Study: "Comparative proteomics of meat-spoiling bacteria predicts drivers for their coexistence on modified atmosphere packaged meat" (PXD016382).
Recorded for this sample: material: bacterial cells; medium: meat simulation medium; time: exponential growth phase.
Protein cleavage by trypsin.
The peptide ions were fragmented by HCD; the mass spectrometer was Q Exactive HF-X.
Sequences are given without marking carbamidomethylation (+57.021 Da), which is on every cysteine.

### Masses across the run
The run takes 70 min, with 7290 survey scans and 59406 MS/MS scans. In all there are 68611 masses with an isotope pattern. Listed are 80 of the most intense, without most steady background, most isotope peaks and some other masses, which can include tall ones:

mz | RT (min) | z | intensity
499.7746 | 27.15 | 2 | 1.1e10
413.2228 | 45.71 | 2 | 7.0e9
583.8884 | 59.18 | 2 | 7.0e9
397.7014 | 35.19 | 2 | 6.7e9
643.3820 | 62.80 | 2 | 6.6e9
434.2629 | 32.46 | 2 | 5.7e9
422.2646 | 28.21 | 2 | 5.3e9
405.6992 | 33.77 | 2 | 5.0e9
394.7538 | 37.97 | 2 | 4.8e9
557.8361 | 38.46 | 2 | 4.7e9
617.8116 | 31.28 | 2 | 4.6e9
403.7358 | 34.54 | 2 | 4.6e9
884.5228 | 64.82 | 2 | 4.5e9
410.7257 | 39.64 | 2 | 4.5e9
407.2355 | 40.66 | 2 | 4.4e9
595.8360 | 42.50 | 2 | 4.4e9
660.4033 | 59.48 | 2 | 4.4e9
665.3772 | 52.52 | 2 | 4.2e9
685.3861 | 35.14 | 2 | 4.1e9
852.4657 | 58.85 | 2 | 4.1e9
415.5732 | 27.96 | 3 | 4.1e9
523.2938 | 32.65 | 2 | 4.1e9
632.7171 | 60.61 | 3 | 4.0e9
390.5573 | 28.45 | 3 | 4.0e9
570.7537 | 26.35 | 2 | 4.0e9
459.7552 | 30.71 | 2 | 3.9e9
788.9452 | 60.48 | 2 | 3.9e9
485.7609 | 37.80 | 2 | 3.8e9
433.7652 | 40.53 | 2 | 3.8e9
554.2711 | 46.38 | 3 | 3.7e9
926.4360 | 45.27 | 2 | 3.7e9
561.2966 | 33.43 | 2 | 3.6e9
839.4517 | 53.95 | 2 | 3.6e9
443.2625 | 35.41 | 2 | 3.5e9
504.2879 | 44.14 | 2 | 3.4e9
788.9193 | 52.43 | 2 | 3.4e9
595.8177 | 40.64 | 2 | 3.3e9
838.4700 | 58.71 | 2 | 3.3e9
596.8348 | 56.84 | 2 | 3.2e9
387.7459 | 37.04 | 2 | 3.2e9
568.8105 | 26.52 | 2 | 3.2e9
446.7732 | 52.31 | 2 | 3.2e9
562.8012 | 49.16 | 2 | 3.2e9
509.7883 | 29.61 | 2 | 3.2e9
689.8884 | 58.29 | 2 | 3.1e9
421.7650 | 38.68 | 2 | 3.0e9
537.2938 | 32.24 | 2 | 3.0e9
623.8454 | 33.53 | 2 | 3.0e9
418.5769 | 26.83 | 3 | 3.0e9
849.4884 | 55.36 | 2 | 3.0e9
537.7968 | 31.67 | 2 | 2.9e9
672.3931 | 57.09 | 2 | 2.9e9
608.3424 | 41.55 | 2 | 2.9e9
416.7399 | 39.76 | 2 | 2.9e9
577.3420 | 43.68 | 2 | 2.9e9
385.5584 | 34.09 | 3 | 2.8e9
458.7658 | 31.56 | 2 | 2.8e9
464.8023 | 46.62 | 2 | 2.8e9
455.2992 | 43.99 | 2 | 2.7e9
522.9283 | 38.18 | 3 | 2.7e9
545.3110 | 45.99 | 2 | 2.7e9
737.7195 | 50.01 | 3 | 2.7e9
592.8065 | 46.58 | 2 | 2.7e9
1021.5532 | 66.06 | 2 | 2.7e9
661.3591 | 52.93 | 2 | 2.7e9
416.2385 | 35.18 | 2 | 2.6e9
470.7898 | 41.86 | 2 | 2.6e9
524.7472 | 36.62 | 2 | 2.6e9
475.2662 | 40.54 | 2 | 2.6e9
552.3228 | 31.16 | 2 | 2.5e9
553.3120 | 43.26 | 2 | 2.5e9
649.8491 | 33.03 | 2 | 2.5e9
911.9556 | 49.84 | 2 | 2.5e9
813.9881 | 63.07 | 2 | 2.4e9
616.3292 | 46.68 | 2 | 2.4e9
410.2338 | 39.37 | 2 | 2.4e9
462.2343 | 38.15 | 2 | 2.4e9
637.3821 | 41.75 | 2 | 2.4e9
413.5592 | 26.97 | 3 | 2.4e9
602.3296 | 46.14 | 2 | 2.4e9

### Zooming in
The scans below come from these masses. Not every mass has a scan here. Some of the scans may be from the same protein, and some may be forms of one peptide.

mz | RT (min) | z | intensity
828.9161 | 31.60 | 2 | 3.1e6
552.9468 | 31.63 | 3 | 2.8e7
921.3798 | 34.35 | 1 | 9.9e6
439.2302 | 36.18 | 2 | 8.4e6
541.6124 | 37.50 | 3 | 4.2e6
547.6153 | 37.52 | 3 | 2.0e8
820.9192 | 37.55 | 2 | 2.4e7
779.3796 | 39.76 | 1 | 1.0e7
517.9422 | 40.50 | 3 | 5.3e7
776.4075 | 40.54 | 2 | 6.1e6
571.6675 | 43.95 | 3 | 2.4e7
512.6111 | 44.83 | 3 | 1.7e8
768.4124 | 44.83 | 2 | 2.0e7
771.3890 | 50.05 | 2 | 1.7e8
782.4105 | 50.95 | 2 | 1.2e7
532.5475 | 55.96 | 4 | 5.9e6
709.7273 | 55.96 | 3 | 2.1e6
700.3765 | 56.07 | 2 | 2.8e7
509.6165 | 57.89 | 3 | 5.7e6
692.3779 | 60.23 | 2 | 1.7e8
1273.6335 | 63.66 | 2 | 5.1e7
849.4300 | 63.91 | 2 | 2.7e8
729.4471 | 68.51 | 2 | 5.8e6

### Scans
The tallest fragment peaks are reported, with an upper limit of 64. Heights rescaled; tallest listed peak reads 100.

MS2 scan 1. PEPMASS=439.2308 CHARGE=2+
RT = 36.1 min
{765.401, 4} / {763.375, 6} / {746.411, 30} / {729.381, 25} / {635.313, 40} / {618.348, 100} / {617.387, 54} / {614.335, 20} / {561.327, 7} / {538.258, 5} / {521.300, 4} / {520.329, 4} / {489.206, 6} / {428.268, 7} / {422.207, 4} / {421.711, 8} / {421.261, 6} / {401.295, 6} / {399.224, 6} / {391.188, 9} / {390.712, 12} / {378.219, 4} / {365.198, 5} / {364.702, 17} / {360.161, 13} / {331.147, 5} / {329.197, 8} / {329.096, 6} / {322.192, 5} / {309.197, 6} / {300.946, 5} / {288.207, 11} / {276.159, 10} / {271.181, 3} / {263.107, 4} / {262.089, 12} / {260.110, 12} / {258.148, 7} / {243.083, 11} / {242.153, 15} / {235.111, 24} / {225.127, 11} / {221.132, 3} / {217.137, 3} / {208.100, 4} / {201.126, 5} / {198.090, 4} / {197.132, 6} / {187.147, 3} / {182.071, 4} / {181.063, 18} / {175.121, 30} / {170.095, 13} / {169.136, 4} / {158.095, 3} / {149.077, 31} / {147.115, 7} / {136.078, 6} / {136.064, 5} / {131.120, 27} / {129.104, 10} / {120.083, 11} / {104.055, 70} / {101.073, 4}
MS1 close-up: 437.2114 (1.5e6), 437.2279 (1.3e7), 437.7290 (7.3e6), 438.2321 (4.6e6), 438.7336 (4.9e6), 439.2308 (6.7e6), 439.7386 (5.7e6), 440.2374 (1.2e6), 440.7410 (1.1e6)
Shortlist: {"MQGCLLR": "99%"}
From: Pyruvate formate-lyase-activating enzyme (pflA, A0A1D2L398)
Peak identities: 175.121 -> y1 | 288.207 -> y2 | 401.295 -> y3 | 561.327 -> y4 | 618.348 -> y5 | 746.411 -> y6 | 260.110 -> b2 | 158.095 -> y1-NH3 | 271.181 -> y2-NH3 | 729.381 -> y6-NH3 | 365.198 -> y6-NH3++ | 243.083 -> b2-NH3 | 331.147 -> GCL internal | 101.073 -> imm Q | 104.055 -> imm M

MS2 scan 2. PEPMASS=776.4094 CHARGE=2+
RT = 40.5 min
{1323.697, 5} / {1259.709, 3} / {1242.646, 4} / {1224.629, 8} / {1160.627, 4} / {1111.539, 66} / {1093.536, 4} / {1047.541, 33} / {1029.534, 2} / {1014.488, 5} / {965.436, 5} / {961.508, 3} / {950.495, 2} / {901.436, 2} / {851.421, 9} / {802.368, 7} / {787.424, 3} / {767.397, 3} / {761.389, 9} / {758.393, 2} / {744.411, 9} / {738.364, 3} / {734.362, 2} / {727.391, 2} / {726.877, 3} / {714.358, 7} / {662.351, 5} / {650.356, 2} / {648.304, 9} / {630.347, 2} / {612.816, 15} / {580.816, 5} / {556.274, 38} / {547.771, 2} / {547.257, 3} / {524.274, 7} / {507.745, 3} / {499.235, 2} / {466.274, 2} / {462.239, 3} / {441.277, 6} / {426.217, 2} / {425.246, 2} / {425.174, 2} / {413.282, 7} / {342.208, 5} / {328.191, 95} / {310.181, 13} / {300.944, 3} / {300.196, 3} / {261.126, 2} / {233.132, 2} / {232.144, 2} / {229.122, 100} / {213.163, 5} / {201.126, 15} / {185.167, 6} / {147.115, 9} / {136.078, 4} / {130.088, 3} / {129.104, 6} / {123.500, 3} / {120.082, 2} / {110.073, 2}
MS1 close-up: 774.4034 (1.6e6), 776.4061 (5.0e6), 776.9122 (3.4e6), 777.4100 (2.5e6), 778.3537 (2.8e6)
Shortlist: {"VEVLPYHTM[Oxidation]GVYK": "99%"}
From: Pyruvate formate-lyase-activating enzyme (pflA, A0A1D2L398)
Peak identities: 147.115 -> y1 | 310.181 -> y2 | 466.274 -> y4 | 714.358 -> y6 | 851.421 -> y7 | 426.217 -> y7++ | 1014.488 -> y8 | 507.745 -> y8++ | 1111.539 -> y9 | 556.274 -> y9++ | 1224.629 -> y10 | 612.816 -> y10++ | 1323.697 -> y11 | 662.351 -> y11++ | 726.877 -> y12++ | 229.122 -> b2 | 328.191 -> b3 | 441.277 -> b4 | 1242.646 -> b11 | 129.104 -> y1-H2O | 130.088 -> y1-NH3 | 650.356 -> y6-CH4SO | 787.424 -> y7-CH4SO | 499.235 -> y8-NH3++ | 1047.541 -> y9-CH4SO | 1093.536 -> y9-H2O | 524.274 -> y9-CH4SO++ | 1160.627 -> y10-CH4SO | 580.816 -> y10-CH4SO++ | 201.126 -> a2 | 300.196 -> a3 | 413.282 -> a4 | 744.411 -> precursor-CH4SO++ | 767.397 -> precursor-H2O++ | 185.167 -> VL-CO internal | 213.163 -> VL internal | 233.132 -> PY-CO internal | 261.126 -> PY internal | 342.208 -> EVL internal | 110.073 -> imm H | 136.078 -> imm Y

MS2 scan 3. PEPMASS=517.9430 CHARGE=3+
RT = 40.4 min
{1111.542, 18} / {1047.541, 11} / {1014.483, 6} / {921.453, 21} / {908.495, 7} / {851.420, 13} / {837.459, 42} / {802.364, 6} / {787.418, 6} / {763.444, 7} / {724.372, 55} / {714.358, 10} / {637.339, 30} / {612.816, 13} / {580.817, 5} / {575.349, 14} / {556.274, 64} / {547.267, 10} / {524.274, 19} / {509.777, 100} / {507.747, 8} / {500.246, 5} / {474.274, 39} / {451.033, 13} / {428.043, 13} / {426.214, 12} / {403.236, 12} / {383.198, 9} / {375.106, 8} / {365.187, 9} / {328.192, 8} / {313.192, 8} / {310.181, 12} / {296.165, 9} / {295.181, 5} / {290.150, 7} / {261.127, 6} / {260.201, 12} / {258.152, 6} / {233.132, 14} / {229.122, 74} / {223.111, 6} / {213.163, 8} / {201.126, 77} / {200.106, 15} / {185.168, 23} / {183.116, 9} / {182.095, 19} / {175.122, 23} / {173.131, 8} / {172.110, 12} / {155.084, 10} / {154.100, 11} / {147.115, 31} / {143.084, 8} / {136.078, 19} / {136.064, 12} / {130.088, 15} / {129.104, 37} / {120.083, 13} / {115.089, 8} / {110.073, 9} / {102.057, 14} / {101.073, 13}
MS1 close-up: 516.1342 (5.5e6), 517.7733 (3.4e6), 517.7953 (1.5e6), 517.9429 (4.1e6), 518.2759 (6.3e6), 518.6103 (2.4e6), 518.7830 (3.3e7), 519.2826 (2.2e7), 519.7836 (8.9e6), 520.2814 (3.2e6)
Same neutral mass as scan 2, in a different charge state and at about the same time. The peaks in common include that scan's y6, y7, y7++, y8, y8++, y9, y9++ and y10++.
Shortlist: {"VEVLPYHTM[Oxidation]GVYK": "99%"}
From: Pyruvate formate-lyase-activating enzyme (pflA, A0A1D2L398)
Peak identities: 147.115 -> y1 | 310.181 -> y2 | 714.358 -> y6 | 851.420 -> y7 | 426.214 -> y7++ | 1014.483 -> y8 | 507.747 -> y8++ | 1111.542 -> y9 | 556.274 -> y9++ | 612.816 -> y10++ | 229.122 -> b2 | 328.192 -> b3 | 129.104 -> y1-H2O | 130.088 -> y1-NH3 | 787.418 -> y7-CH4SO | 1047.541 -> y9-CH4SO | 524.274 -> y9-CH4SO++ | 547.267 -> y9-H2O++ | 580.817 -> y10-CH4SO++ | 201.126 -> a2 | 102.057 -> imm E | 110.073 -> imm H | 136.078 -> imm Y

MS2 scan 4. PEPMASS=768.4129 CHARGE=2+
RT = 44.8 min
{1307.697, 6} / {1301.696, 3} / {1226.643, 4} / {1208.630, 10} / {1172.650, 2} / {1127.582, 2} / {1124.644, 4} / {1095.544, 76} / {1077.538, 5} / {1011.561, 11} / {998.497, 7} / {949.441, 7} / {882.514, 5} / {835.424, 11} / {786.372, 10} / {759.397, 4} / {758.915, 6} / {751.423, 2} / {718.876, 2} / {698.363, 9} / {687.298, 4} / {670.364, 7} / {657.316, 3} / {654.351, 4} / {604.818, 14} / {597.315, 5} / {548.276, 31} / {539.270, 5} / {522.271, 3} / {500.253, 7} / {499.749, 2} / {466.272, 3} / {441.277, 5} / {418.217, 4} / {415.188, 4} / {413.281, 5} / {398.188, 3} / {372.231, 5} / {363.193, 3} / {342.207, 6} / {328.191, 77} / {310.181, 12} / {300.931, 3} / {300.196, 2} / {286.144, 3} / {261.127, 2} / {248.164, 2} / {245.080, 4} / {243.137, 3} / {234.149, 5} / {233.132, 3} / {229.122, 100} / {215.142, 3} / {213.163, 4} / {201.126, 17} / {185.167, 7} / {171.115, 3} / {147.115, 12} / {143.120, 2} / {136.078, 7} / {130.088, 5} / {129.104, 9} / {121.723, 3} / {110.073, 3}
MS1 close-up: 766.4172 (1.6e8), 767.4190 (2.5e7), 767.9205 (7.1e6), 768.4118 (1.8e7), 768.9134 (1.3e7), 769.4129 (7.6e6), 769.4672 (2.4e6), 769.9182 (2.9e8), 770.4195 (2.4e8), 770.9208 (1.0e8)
Against scan 2, this peptide measures about 15.99 Da lighter. Recurring here: that scan's b2, b3, b4, y1, y2 and y4. Moved by the same mass, divided by the ion's charge: that scan's b11 to 1226.643, y6 to 698.363, y7 to 835.424, y7++ to 418.217, y8 to 998.497.
Shortlist: {"VEVLPYHTMGVYK": "99%"}
From: Pyruvate formate-lyase-activating enzyme (pflA, A0A1D2L398)
Peak identities: 147.115 -> y1 | 310.181 -> y2 | 466.272 -> y4 | 597.315 -> y5 | 698.363 -> y6 | 835.424 -> y7 | 418.217 -> y7++ | 998.497 -> y8 | 499.749 -> y8++ | 1095.544 -> y9 | 548.276 -> y9++ | 1208.630 -> y10 | 604.818 -> y10++ | 1307.697 -> y11 | 654.351 -> y11++ | 718.876 -> y12++ | 229.122 -> b2 | 328.191 -> b3 | 441.277 -> b4 | 1226.643 -> b11 | 129.104 -> y1-H2O | 130.088 -> y1-NH3 | 1077.538 -> y9-H2O | 539.270 -> y9-H2O++ | 201.126 -> a2 | 300.196 -> a3 | 413.281 -> a4 | 185.167 -> VL-CO internal | 213.163 -> VL internal | 233.132 -> PY-CO internal | 261.127 -> PY internal | 342.207 -> EVL internal | 398.188 -> PYH internal | 687.298 -> PYHTMG internal | 110.073 -> imm H | 136.078 -> imm Y

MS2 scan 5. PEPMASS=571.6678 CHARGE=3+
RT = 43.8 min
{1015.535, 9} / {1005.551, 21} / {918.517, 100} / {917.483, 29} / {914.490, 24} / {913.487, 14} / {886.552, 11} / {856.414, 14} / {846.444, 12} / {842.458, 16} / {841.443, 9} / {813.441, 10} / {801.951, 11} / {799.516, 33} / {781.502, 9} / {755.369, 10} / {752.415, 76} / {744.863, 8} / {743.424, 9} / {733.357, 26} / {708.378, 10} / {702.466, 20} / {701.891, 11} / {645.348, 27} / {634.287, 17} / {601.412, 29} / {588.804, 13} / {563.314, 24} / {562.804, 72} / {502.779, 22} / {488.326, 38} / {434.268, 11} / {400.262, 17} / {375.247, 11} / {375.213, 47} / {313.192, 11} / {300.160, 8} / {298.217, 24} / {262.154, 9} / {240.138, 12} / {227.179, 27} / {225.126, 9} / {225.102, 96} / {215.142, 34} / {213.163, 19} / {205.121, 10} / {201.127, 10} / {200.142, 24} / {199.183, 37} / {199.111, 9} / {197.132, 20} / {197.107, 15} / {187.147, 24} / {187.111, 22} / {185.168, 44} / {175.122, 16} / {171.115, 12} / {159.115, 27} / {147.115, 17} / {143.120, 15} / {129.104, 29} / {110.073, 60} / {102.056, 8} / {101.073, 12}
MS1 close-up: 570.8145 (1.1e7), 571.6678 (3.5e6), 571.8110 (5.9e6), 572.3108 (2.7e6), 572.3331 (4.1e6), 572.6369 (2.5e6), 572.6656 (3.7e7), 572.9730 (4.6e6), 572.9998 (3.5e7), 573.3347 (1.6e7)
Shortlist: none found

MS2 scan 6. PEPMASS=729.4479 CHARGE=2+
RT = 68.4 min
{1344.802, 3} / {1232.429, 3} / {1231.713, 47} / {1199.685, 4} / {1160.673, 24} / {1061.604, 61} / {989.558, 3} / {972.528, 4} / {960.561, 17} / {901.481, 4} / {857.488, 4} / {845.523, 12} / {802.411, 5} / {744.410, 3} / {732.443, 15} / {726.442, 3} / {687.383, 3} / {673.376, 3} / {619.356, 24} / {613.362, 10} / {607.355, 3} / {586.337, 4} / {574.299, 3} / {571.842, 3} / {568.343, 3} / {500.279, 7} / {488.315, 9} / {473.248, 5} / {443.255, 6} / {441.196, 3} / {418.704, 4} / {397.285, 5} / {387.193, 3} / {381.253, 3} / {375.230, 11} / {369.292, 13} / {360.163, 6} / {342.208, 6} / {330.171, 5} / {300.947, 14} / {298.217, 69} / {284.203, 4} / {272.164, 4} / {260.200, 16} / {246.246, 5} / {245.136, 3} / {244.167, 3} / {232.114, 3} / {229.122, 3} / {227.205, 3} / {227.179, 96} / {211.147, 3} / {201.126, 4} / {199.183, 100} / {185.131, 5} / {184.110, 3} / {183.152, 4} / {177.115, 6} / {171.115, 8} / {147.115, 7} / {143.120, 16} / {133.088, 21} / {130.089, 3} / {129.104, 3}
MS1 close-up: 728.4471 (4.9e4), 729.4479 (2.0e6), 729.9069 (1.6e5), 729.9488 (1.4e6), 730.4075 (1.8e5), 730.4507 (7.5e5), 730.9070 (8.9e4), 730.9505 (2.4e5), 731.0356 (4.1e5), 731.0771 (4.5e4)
Shortlist: {"LLAVTDLIMLDIK": "99%"}
From: Pyruvate formate-lyase-activating enzyme (pflA, A0A1D2L398)
Peak identities: 147.115 -> y1 | 260.200 -> y2 | 375.230 -> y3 | 488.315 -> y4 | 619.356 -> y5 | 732.443 -> y6 | 845.523 -> y7 | 960.561 -> y8 | 1061.604 -> y9 | 1160.673 -> y10 | 1231.713 -> y11 | 1344.802 -> y12 | 227.179 -> b2 | 298.217 -> b3 | 397.285 -> b4 | 613.362 -> b6 | 726.442 -> b7 | 129.104 -> y1-H2O | 130.089 -> y1-NH3 | 571.842 -> y10-H2O++ | 607.355 -> y11-H2O++ | 199.183 -> a2 | 369.292 -> a4 | 143.120 -> AV-CO internal | 171.115 -> AV internal | 185.131 -> LA internal | 201.126 -> VT internal | 229.122 -> DL internal | 245.136 -> IM internal | 272.164 -> AVT internal | 284.203 -> LAV internal | 330.171 -> TDL internal | 342.208 -> DLI internal | 360.163 -> MLD internal | 387.193 -> AVTD internal | 443.255 -> TDLI internal | 473.248 -> DLIM internal

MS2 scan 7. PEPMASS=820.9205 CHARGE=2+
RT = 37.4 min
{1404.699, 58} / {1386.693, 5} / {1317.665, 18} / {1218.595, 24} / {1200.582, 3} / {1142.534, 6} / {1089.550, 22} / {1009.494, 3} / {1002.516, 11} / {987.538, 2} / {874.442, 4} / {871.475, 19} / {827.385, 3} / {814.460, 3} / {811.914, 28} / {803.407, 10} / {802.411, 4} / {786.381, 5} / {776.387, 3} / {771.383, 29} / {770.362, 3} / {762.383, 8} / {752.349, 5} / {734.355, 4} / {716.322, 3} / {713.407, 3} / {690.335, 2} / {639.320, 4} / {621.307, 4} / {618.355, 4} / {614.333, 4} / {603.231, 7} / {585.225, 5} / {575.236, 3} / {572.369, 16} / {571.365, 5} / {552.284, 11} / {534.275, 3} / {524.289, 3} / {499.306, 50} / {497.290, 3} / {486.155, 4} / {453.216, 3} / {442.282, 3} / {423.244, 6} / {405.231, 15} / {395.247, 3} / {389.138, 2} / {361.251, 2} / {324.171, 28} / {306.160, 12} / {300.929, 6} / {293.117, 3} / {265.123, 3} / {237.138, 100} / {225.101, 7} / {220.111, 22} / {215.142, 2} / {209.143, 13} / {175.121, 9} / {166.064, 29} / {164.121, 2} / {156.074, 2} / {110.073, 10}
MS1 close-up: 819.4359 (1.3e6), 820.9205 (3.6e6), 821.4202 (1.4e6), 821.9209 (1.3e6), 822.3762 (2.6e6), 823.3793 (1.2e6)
Shortlist: {"VHSVESMGTVDGPGIR": "99%"}
From: Pyruvate formate-lyase-activating enzyme (pflA, A0A1D2L398)
Peak identities: 175.121 -> y1 | 442.282 -> y4 | 499.306 -> y5 | 614.333 -> y6 | 713.407 -> y7 | 814.460 -> y8 | 871.475 -> y9 | 1002.516 -> y10 | 1089.550 -> y11 | 1218.595 -> y12 | 1317.665 -> y13 | 1404.699 -> y14 | 771.383 -> y15++ | 237.138 -> b2 | 324.171 -> b3 | 423.244 -> b4 | 552.284 -> b5 | 639.320 -> b6 | 770.362 -> b7 | 827.385 -> b8 | 1142.534 -> b11 | 1200.582 -> y12-H2O | 1386.693 -> y14-H2O | 762.383 -> y15-H2O++ | 306.160 -> b3-H2O | 405.231 -> b4-H2O | 534.275 -> b5-H2O | 621.307 -> b6-H2O | 752.349 -> b7-H2O | 1009.494 -> b10-H2O | 209.143 -> a2 | 395.247 -> a4 | 524.289 -> a5 | 811.914 -> precursor-H2O++ | 225.101 -> HS internal | 453.216 -> HSVE internal | 110.073 -> imm H

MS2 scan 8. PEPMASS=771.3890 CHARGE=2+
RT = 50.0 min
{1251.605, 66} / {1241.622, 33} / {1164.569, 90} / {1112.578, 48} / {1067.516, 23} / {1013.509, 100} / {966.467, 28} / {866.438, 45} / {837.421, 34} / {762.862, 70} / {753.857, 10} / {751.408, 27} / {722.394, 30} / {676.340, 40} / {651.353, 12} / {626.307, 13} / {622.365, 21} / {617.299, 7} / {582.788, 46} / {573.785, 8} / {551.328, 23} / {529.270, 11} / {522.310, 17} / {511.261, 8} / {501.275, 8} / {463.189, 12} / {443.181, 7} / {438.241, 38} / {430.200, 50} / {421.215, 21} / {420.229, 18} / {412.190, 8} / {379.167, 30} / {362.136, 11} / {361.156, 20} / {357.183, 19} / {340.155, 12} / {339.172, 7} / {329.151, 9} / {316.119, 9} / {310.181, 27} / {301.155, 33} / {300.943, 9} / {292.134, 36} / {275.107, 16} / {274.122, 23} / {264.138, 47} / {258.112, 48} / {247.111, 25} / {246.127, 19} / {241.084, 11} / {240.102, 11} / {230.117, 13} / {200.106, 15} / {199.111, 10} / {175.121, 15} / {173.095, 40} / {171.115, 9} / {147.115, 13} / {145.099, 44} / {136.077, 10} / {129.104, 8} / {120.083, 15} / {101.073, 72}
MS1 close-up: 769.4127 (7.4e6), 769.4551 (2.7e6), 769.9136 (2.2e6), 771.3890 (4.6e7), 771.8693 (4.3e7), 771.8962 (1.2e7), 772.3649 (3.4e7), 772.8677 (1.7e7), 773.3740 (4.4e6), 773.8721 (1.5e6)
Shortlist: {"TAQEVFDEAIQYK": "99%"}
From: Pyruvate formate-lyase-activating enzyme (pflA, A0A1D2L398)
Peak identities: 147.115 -> y1 | 310.181 -> y2 | 438.241 -> y3 | 551.328 -> y4 | 622.365 -> y5 | 751.408 -> y6 | 866.438 -> y7 | 1013.509 -> y8 | 1112.578 -> y9 | 1241.622 -> y10 | 173.095 -> b2 | 301.155 -> b3 | 430.200 -> b4 | 529.270 -> b5 | 676.340 -> b6 | 129.104 -> y1-H2O | 420.229 -> y3-H2O | 421.215 -> y3-NH3 | 412.190 -> b4-H2O | 511.261 -> b5-H2O | 145.099 -> a2 | 501.275 -> a5 | 200.106 -> AQ internal | 230.117 -> QE-CO internal | 240.102 -> QE-H2O internal | 258.112 -> QE internal | 316.119 -> DEA internal | 329.151 -> AQE internal | 339.172 -> QEV-H2O internal | 357.183 -> QEV internal | 463.189 -> FDEA internal | 101.073 -> imm Q | 120.083 -> imm F | 136.077 -> imm Y
Likely co-fragmented peptide: QYSPTEDAESFLR [z=2] - 175.121 -> y1 | 292.134 -> b2 | 379.167 -> b3 | 522.310 -> y4 | 651.353 -> y5 | 722.394 -> y6 | 837.421 -> y7 | 966.467 -> y8 | 1067.516 -> y9 | 1164.569 -> y10 | 1251.605 -> y11

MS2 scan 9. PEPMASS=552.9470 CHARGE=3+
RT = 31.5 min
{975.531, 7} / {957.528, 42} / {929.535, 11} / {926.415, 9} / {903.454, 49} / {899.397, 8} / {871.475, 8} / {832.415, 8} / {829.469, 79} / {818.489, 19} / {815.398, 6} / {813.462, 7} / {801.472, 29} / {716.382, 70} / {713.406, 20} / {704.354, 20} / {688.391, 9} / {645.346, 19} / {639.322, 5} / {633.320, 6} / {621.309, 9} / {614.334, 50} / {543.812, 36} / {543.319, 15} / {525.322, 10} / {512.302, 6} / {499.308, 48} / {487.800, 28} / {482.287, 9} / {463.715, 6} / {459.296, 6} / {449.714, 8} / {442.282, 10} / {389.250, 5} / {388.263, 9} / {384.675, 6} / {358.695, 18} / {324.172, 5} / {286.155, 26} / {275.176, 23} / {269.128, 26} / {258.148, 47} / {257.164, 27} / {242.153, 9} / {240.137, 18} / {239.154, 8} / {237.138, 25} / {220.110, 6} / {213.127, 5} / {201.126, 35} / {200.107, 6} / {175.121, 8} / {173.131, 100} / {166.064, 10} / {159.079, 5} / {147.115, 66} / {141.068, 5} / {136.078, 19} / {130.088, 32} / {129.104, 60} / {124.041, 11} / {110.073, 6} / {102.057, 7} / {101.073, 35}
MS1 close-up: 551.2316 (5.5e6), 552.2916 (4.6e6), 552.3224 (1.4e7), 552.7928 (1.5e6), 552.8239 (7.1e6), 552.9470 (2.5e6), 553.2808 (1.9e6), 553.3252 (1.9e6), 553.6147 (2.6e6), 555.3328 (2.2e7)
Compared with scan 7, the neutral mass is about 15.99 Da heavier. Recurring here: that scan's b3, b6, y1, y4, y5, y6, y7 and y9.
Shortlist: {"VHSVESM[Oxidation]GTVDGPGIR": "99%"}
From: Pyruvate formate-lyase-activating enzyme (pflA, A0A1D2L398)
Peak identities: 175.121 -> y1 | 442.282 -> y4 | 499.308 -> y5 | 614.334 -> y6 | 713.406 -> y7 | 871.475 -> y9 | 237.138 -> b2 | 324.172 -> b3 | 639.322 -> b6 | 482.287 -> y5-NH3 | 621.309 -> b6-H2O | 384.675 -> b7-H2O++ | 926.415 -> b9-H2O | 463.715 -> b9-H2O++ | 102.057 -> imm E | 110.073 -> imm H
Likely co-fragmented peptide: ERPVYALQK [z=2] - 147.115 -> y1 | 275.176 -> y2 | 286.155 -> b2 | 388.263 -> y3 | 459.296 -> y4 | 645.346 -> b5 | 716.382 -> b6 | 818.489 -> y7 | 829.469 -> b7 | 957.528 -> b8

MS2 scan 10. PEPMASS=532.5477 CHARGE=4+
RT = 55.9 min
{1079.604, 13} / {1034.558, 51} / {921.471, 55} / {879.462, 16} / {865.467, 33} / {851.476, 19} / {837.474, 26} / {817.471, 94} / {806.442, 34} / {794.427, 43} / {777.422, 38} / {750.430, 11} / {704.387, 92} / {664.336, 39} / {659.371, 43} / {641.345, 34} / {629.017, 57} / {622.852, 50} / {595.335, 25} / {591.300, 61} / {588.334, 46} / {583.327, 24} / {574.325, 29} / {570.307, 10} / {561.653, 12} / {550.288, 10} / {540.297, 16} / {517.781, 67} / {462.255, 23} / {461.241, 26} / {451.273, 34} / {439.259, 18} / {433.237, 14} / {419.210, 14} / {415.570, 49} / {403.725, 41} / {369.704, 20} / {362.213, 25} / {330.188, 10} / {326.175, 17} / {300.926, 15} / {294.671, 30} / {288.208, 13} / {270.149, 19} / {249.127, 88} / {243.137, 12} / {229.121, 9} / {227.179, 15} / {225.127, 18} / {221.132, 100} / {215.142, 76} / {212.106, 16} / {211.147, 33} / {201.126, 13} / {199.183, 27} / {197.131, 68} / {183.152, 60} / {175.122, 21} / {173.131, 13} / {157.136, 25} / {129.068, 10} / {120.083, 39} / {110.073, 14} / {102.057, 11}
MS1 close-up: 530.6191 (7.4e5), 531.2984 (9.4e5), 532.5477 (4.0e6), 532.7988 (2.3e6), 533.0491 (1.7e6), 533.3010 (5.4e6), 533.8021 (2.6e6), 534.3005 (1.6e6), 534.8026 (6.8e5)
Shortlist: {"ELTTRPNAPILDFAHYLR": "99%"}
From: Pyruvate formate-lyase-activating enzyme (pflA, A0A1D2L398)
Peak identities: 175.122 -> y1 | 288.208 -> y2 | 451.273 -> y3 | 588.334 -> y4 | 294.671 -> y4++ | 659.371 -> y5 | 330.188 -> y5++ | 806.442 -> y6 | 403.725 -> y6++ | 921.471 -> y7 | 461.241 -> y7++ | 1034.558 -> y8 | 517.781 -> y8++ | 574.325 -> y9++ | 622.852 -> y10++ | 415.570 -> y10+++ | 561.653 -> y14+++ | 595.335 -> y15+++ | 629.017 -> y16+++ | 243.137 -> b2 | 225.127 -> b2-H2O | 326.175 -> b3-H2O | 583.327 -> b5-H2O | 794.427 -> b7-H2O | 865.467 -> b8-H2O | 433.237 -> b8-H2O++ | 102.057 -> a1 | 215.142 -> a2 | 183.152 -> PI-CO internal | 199.183 -> IL-CO internal | 201.126 -> LD-CO internal | 211.147 -> PI internal | 212.106 -> PN internal | 227.179 -> IL internal | 229.121 -> LD internal | 439.259 -> PILD internal | 110.073 -> imm H | 120.083 -> imm F
Likely co-fragmented peptide: TFIIEVMGR [z=2] - 249.127 -> b2 | 362.213 -> b3 | 462.255 -> y4 | 591.300 -> y5 | 704.387 -> y6 | 817.471 -> y7

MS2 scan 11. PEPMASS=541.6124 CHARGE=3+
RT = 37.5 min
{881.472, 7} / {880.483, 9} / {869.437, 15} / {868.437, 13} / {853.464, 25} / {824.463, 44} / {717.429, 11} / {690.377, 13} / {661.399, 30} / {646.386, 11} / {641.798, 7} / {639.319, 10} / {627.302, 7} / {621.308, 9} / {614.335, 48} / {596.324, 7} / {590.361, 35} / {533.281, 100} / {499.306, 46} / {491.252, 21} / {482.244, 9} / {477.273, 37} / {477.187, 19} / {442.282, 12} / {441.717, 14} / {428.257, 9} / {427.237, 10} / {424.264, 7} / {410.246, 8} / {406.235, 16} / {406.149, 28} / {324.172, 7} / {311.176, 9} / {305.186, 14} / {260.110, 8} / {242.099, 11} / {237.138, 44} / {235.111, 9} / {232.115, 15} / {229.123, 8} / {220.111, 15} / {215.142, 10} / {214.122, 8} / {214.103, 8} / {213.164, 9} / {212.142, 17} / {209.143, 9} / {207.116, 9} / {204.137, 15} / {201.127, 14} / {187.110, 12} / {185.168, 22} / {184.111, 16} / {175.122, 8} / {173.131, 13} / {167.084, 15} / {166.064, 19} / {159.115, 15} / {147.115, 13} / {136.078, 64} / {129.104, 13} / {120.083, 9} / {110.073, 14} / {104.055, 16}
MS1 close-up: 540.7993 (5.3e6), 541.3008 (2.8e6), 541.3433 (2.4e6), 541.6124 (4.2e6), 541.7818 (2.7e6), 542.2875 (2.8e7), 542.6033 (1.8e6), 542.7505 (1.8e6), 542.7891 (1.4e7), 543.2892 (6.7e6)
Against scan 7, the neutral mass is about 18.01 Da lighter. Shared peaks include scan 7's b2, b3, b6, y1, y4, y5 and y6. Moved by the same mass: scan 7's y9 to 853.464.
Shortlist: {"VHSVESMGT[Dehydrated]VDGPGIR": "85%"}
From: Pyruvate formate-lyase-activating enzyme (pflA, A0A1D2L398)
Peak identities: 175.122 -> y1 | 442.282 -> y4 | 499.306 -> y5 | 614.335 -> y6 | 853.464 -> y9 | 427.237 -> y9++ | 237.138 -> b2 | 324.172 -> b3 | 639.319 -> b6 | 596.324 -> y6-H2O | 621.308 -> b6-H2O | 209.143 -> a2 | 104.055 -> imm M | 110.073 -> imm H

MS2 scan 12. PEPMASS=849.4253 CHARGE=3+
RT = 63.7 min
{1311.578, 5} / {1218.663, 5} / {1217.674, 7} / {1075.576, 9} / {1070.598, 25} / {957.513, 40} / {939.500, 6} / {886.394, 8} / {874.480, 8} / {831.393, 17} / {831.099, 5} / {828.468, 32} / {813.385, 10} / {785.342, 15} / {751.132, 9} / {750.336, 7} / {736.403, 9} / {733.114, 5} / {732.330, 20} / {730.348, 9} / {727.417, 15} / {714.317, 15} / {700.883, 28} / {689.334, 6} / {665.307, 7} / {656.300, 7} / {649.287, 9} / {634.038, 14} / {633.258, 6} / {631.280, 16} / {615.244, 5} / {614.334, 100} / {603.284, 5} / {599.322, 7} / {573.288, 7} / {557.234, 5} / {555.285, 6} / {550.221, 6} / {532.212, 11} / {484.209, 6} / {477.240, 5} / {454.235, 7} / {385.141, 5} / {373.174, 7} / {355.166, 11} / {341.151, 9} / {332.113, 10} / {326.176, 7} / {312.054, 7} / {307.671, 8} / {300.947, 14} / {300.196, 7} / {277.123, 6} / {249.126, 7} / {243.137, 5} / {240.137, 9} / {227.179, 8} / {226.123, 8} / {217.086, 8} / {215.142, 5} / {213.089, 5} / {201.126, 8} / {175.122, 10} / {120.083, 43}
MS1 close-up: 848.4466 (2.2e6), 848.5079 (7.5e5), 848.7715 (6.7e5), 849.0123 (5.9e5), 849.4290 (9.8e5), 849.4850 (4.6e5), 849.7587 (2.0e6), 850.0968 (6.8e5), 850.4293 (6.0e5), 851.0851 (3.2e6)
Shortlist: {"TDDPQDLTDLNTFIETLPNVER": "99%"}
From: Pyruvate formate-lyase-activating enzyme (pflA, A0A1D2L398)
Peak identities: 175.122 -> y1 | 614.334 -> y5 | 307.671 -> y5++ | 727.417 -> y6 | 828.468 -> y7 | 957.513 -> y8 | 1070.598 -> y9 | 1217.674 -> y10 | 217.086 -> b2 | 332.113 -> b3 | 785.342 -> b7 | 886.394 -> b8 | 939.500 -> y8-H2O | 1311.578 -> b12-H2O | 213.089 -> DP internal | 215.142 -> LT internal | 226.123 -> PQ internal | 243.137 -> IE internal | 249.126 -> TF internal | 341.151 -> DPQ internal | 454.235 -> PQDL internal | 555.285 -> PQDLT internal | 120.083 -> imm F

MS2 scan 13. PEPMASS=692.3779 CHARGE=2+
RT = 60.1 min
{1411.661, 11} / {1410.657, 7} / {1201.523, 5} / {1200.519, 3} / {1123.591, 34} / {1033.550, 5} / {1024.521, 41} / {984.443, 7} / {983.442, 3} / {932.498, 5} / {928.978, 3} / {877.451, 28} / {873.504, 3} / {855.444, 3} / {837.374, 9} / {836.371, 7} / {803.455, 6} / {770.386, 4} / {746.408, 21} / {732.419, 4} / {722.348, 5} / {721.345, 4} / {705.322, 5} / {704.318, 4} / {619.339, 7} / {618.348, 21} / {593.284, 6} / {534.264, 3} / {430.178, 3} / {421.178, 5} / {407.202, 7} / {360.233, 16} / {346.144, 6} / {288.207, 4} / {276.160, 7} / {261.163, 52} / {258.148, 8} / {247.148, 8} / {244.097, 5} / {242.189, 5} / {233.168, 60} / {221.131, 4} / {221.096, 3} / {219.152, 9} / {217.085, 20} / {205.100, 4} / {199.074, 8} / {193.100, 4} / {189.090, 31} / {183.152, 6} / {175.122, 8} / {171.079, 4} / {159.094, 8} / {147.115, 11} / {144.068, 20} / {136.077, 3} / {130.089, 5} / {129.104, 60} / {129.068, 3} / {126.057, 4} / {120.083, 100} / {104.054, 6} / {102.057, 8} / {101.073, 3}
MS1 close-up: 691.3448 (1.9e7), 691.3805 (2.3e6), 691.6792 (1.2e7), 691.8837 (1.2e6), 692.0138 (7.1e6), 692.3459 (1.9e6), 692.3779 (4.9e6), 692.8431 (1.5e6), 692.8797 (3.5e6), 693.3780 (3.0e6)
Compared with scan 1, this peptide measures about 506.29 Da heavier. Shared peaks include that scan's y1, y2, y5 and y6.
Shortlist: {"FIVFMQGCLLR": "99%"}
From: Pyruvate formate-lyase-activating enzyme (pflA, A0A1D2L398)
Peak identities: 175.122 -> y1 | 288.207 -> y2 | 618.348 -> y5 | 746.408 -> y6 | 877.451 -> y7 | 1024.521 -> y8 | 1123.591 -> y9 | 261.163 -> b2 | 360.233 -> b3 | 233.168 -> a2 | 219.152 -> VF-CO internal | 247.148 -> VF internal | 101.073 -> imm Q | 104.054 -> imm M | 120.083 -> imm F

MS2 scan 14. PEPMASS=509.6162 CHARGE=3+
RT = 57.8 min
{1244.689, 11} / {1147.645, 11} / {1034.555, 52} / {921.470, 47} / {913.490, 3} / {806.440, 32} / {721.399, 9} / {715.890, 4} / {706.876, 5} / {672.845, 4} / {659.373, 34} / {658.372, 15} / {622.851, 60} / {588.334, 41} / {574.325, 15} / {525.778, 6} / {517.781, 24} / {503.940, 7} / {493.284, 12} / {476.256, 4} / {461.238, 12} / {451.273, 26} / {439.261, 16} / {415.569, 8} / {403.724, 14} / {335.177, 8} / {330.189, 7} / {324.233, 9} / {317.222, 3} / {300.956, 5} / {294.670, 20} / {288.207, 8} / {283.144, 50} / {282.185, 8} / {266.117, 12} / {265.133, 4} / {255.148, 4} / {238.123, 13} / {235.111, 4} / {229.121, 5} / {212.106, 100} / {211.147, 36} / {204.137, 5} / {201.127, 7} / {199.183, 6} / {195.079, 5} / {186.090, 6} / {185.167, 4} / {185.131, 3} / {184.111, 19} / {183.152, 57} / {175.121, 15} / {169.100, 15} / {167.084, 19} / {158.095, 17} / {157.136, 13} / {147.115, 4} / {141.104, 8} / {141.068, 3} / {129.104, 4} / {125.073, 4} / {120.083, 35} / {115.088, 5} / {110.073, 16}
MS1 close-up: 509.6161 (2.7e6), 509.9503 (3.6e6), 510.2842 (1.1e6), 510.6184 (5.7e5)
Compared with scan 10, the neutral mass is about 600.33 Da lighter. Recurring here: scan 10's y6++, y7, y7++, y8, y8++, y9++, y10++ and y10+++.
Shortlist: {"PNAPILDFAHYLR": "99%"}
From: Pyruvate formate-lyase-activating enzyme (pflA, A0A1D2L398)
Peak identities: 175.121 -> y1 | 288.207 -> y2 | 451.273 -> y3 | 588.334 -> y4 | 294.670 -> y4++ | 659.373 -> y5 | 330.189 -> y5++ | 806.440 -> y6 | 403.724 -> y6++ | 921.470 -> y7 | 461.238 -> y7++ | 1034.555 -> y8 | 517.781 -> y8++ | 1147.645 -> y9 | 574.325 -> y9++ | 1244.689 -> y10 | 622.851 -> y10++ | 415.569 -> y10+++ | 658.372 -> y11++ | 212.106 -> b2 | 283.144 -> b3 | 493.284 -> b5 | 721.399 -> b7 | 158.095 -> y1-NH3 | 706.876 -> y12-NH3++ | 195.079 -> b2-NH3 | 265.133 -> b3-H2O | 266.117 -> b3-NH3 | 476.256 -> b5-NH3 | 184.111 -> a2 | 255.148 -> a3 | 503.940 -> precursor-NH3+++ | 141.104 -> AP-CO internal | 169.100 -> AP internal | 183.152 -> PI-CO internal | 186.090 -> NA internal | 201.127 -> LD-CO internal | 211.147 -> PI internal | 229.121 -> LD internal | 282.185 -> API internal | 324.233 -> PIL internal | 439.261 -> PILD internal | 110.073 -> imm H | 120.083 -> imm F

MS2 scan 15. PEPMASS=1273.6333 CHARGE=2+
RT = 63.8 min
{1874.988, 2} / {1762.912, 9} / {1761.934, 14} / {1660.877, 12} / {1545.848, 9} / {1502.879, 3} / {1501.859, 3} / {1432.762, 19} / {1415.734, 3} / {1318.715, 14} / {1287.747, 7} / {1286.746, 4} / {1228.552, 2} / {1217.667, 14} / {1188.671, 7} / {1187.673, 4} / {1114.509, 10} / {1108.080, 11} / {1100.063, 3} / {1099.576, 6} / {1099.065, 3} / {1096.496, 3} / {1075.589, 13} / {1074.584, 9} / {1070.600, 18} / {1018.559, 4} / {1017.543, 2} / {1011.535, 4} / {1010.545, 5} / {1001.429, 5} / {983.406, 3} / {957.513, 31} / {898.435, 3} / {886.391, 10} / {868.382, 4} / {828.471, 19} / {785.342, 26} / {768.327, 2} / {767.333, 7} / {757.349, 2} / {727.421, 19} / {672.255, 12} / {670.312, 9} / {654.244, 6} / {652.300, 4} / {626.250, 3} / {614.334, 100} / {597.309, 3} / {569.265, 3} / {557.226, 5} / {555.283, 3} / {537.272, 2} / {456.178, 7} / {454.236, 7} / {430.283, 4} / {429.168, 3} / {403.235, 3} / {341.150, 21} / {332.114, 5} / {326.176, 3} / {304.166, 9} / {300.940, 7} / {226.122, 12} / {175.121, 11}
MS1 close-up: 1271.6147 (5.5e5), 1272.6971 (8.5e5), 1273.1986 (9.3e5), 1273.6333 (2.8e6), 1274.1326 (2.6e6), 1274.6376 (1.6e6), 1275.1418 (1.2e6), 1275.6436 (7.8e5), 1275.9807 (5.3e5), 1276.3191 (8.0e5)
Same neutral mass as scan 12, in a different charge state and at about the same time. Recurring here: that scan's b8, y1, y5, y6, y7, y8, y9 and y10.
Shortlist: {"TDDPQDLTDLNTFIETLPNVER": "99%"}
From: Pyruvate formate-lyase-activating enzyme (pflA, A0A1D2L398)
Peak identities: 175.121 -> y1 | 304.166 -> y2 | 403.235 -> y3 | 614.334 -> y5 | 727.421 -> y6 | 828.471 -> y7 | 957.513 -> y8 | 1070.600 -> y9 | 1217.667 -> y10 | 1318.715 -> y11 | 1432.762 -> y12 | 1545.848 -> y13 | 1660.877 -> y14 | 1761.934 -> y15 | 1108.080 -> y19++ | 332.114 -> b3 | 429.168 -> b4 | 557.226 -> b5 | 672.255 -> b6 | 785.342 -> b7 | 886.391 -> b8 | 1001.429 -> b9 | 1114.509 -> b10 | 1228.552 -> b11 | 597.309 -> y5-NH3 | 1415.734 -> y12-NH3 | 1099.065 -> y19-H2O++ | 1099.576 -> y19-NH3++ | 654.244 -> b6-H2O | 767.333 -> b7-H2O | 868.382 -> b8-H2O | 983.406 -> b9-H2O | 1096.496 -> b10-H2O | 757.349 -> a7 | 226.122 -> PQ internal | 341.150 -> DPQ internal | 454.236 -> PQDL internal | 456.178 -> DDPQ internal | 555.283 -> PQDLT internal | 670.312 -> PQDLTD internal

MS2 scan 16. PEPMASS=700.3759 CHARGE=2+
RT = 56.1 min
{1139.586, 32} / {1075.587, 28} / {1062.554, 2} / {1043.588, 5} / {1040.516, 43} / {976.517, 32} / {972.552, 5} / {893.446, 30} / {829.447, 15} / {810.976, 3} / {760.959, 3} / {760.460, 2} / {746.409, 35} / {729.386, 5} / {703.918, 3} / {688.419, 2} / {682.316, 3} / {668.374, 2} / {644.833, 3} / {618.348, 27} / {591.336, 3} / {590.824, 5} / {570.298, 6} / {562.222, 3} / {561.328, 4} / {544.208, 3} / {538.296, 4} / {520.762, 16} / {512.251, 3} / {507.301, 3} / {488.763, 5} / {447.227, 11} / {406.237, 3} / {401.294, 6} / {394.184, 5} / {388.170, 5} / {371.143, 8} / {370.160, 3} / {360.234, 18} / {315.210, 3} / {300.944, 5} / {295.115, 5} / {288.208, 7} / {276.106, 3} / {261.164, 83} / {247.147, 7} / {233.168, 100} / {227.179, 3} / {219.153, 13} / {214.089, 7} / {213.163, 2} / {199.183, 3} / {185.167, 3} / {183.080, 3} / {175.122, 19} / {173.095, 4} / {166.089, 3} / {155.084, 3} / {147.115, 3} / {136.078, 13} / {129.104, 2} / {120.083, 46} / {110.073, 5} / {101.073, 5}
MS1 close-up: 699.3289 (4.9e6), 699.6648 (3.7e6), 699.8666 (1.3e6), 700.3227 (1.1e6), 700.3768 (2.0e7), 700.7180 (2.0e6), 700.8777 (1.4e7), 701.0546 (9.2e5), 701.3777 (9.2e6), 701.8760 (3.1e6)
Relative to scan 13, this peptide measures about 16.00 Da heavier. Recurring here: scan 13's b2, b3, y1, y2, y5 and y6. Shifted by that mass: that scan's y7 to 893.446, y8 to 1040.516, y9 to 1139.586.
Shortlist: {"FIVFM[Oxidation]QGCLLR": "99%"}
From: Pyruvate formate-lyase-activating enzyme (pflA, A0A1D2L398)
Peak identities: 175.122 -> y1 | 288.208 -> y2 | 401.294 -> y3 | 561.328 -> y4 | 618.348 -> y5 | 746.409 -> y6 | 893.446 -> y7 | 447.227 -> y7++ | 1040.516 -> y8 | 520.762 -> y8++ | 1139.586 -> y9 | 570.298 -> y9++ | 261.164 -> b2 | 360.234 -> b3 | 507.301 -> b4 | 729.386 -> y6-NH3 | 829.447 -> y7-CH4SO | 976.517 -> y8-CH4SO | 488.763 -> y8-CH4SO++ | 512.251 -> y8-NH3++ | 1075.587 -> y9-CH4SO | 538.296 -> y9-CH4SO++ | 233.168 -> a2 | 668.374 -> precursor-CH4SO++ | 185.167 -> IV-CO internal | 199.183 -> LL-CO internal | 213.163 -> IV internal | 219.153 -> VF-CO internal | 227.179 -> LL internal | 247.147 -> VF internal | 276.106 -> M[Oxidation]Q internal | 295.115 -> FM[Oxidation] internal | 394.184 -> VFM[Oxidation] internal | 101.073 -> imm Q | 120.083 -> imm F

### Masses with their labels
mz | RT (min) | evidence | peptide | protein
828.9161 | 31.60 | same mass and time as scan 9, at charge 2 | VHSVESM[Oxidation]GTVDGPGIR | pflA
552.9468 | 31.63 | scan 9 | VHSVESM[Oxidation]GTVDGPGIR | pflA
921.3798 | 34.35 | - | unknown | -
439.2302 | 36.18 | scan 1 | MQGCLLR | pflA
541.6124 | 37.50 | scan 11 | VHSVESMGT[Dehydrated]VDGPGIR | pflA
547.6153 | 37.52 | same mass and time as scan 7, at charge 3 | VHSVESMGTVDGPGIR | pflA
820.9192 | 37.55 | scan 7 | VHSVESMGTVDGPGIR | pflA
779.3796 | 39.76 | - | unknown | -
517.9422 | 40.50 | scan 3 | VEVLPYHTM[Oxidation]GVYK | pflA
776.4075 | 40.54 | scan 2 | VEVLPYHTM[Oxidation]GVYK | pflA
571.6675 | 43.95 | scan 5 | unknown | -
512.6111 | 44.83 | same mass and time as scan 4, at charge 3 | VEVLPYHTMGVYK | pflA
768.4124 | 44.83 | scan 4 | VEVLPYHTMGVYK | pflA
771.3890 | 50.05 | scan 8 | TAQEVFDEAIQYK | pflA
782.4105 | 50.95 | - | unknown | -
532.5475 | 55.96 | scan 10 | ELTTRPNAPILDFAHYLR | pflA
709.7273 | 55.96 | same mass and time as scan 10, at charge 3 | ELTTRPNAPILDFAHYLR | pflA
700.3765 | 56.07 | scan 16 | FIVFM[Oxidation]QGCLLR | pflA
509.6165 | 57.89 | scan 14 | PNAPILDFAHYLR | pflA
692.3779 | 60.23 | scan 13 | FIVFMQGCLLR | pflA
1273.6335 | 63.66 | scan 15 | TDDPQDLTDLNTFIETLPNVER | pflA
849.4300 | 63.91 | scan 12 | TDDPQDLTDLNTFIETLPNVER | pflA
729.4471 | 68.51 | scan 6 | LLAVTDLIMLDIK | pflA

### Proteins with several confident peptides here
- Scans 1, 2, 3, 4, 6, 7, 8, 9, 10, 11, 12, 13, 14, 15 and 16: 9 peptides of Pyruvate formate-lyase-activating enzyme (pflA, A0A1D2L398). These scans cover residues 9-35, 54-66, 126-138, 147-164 and 181-215 of its 249 residues.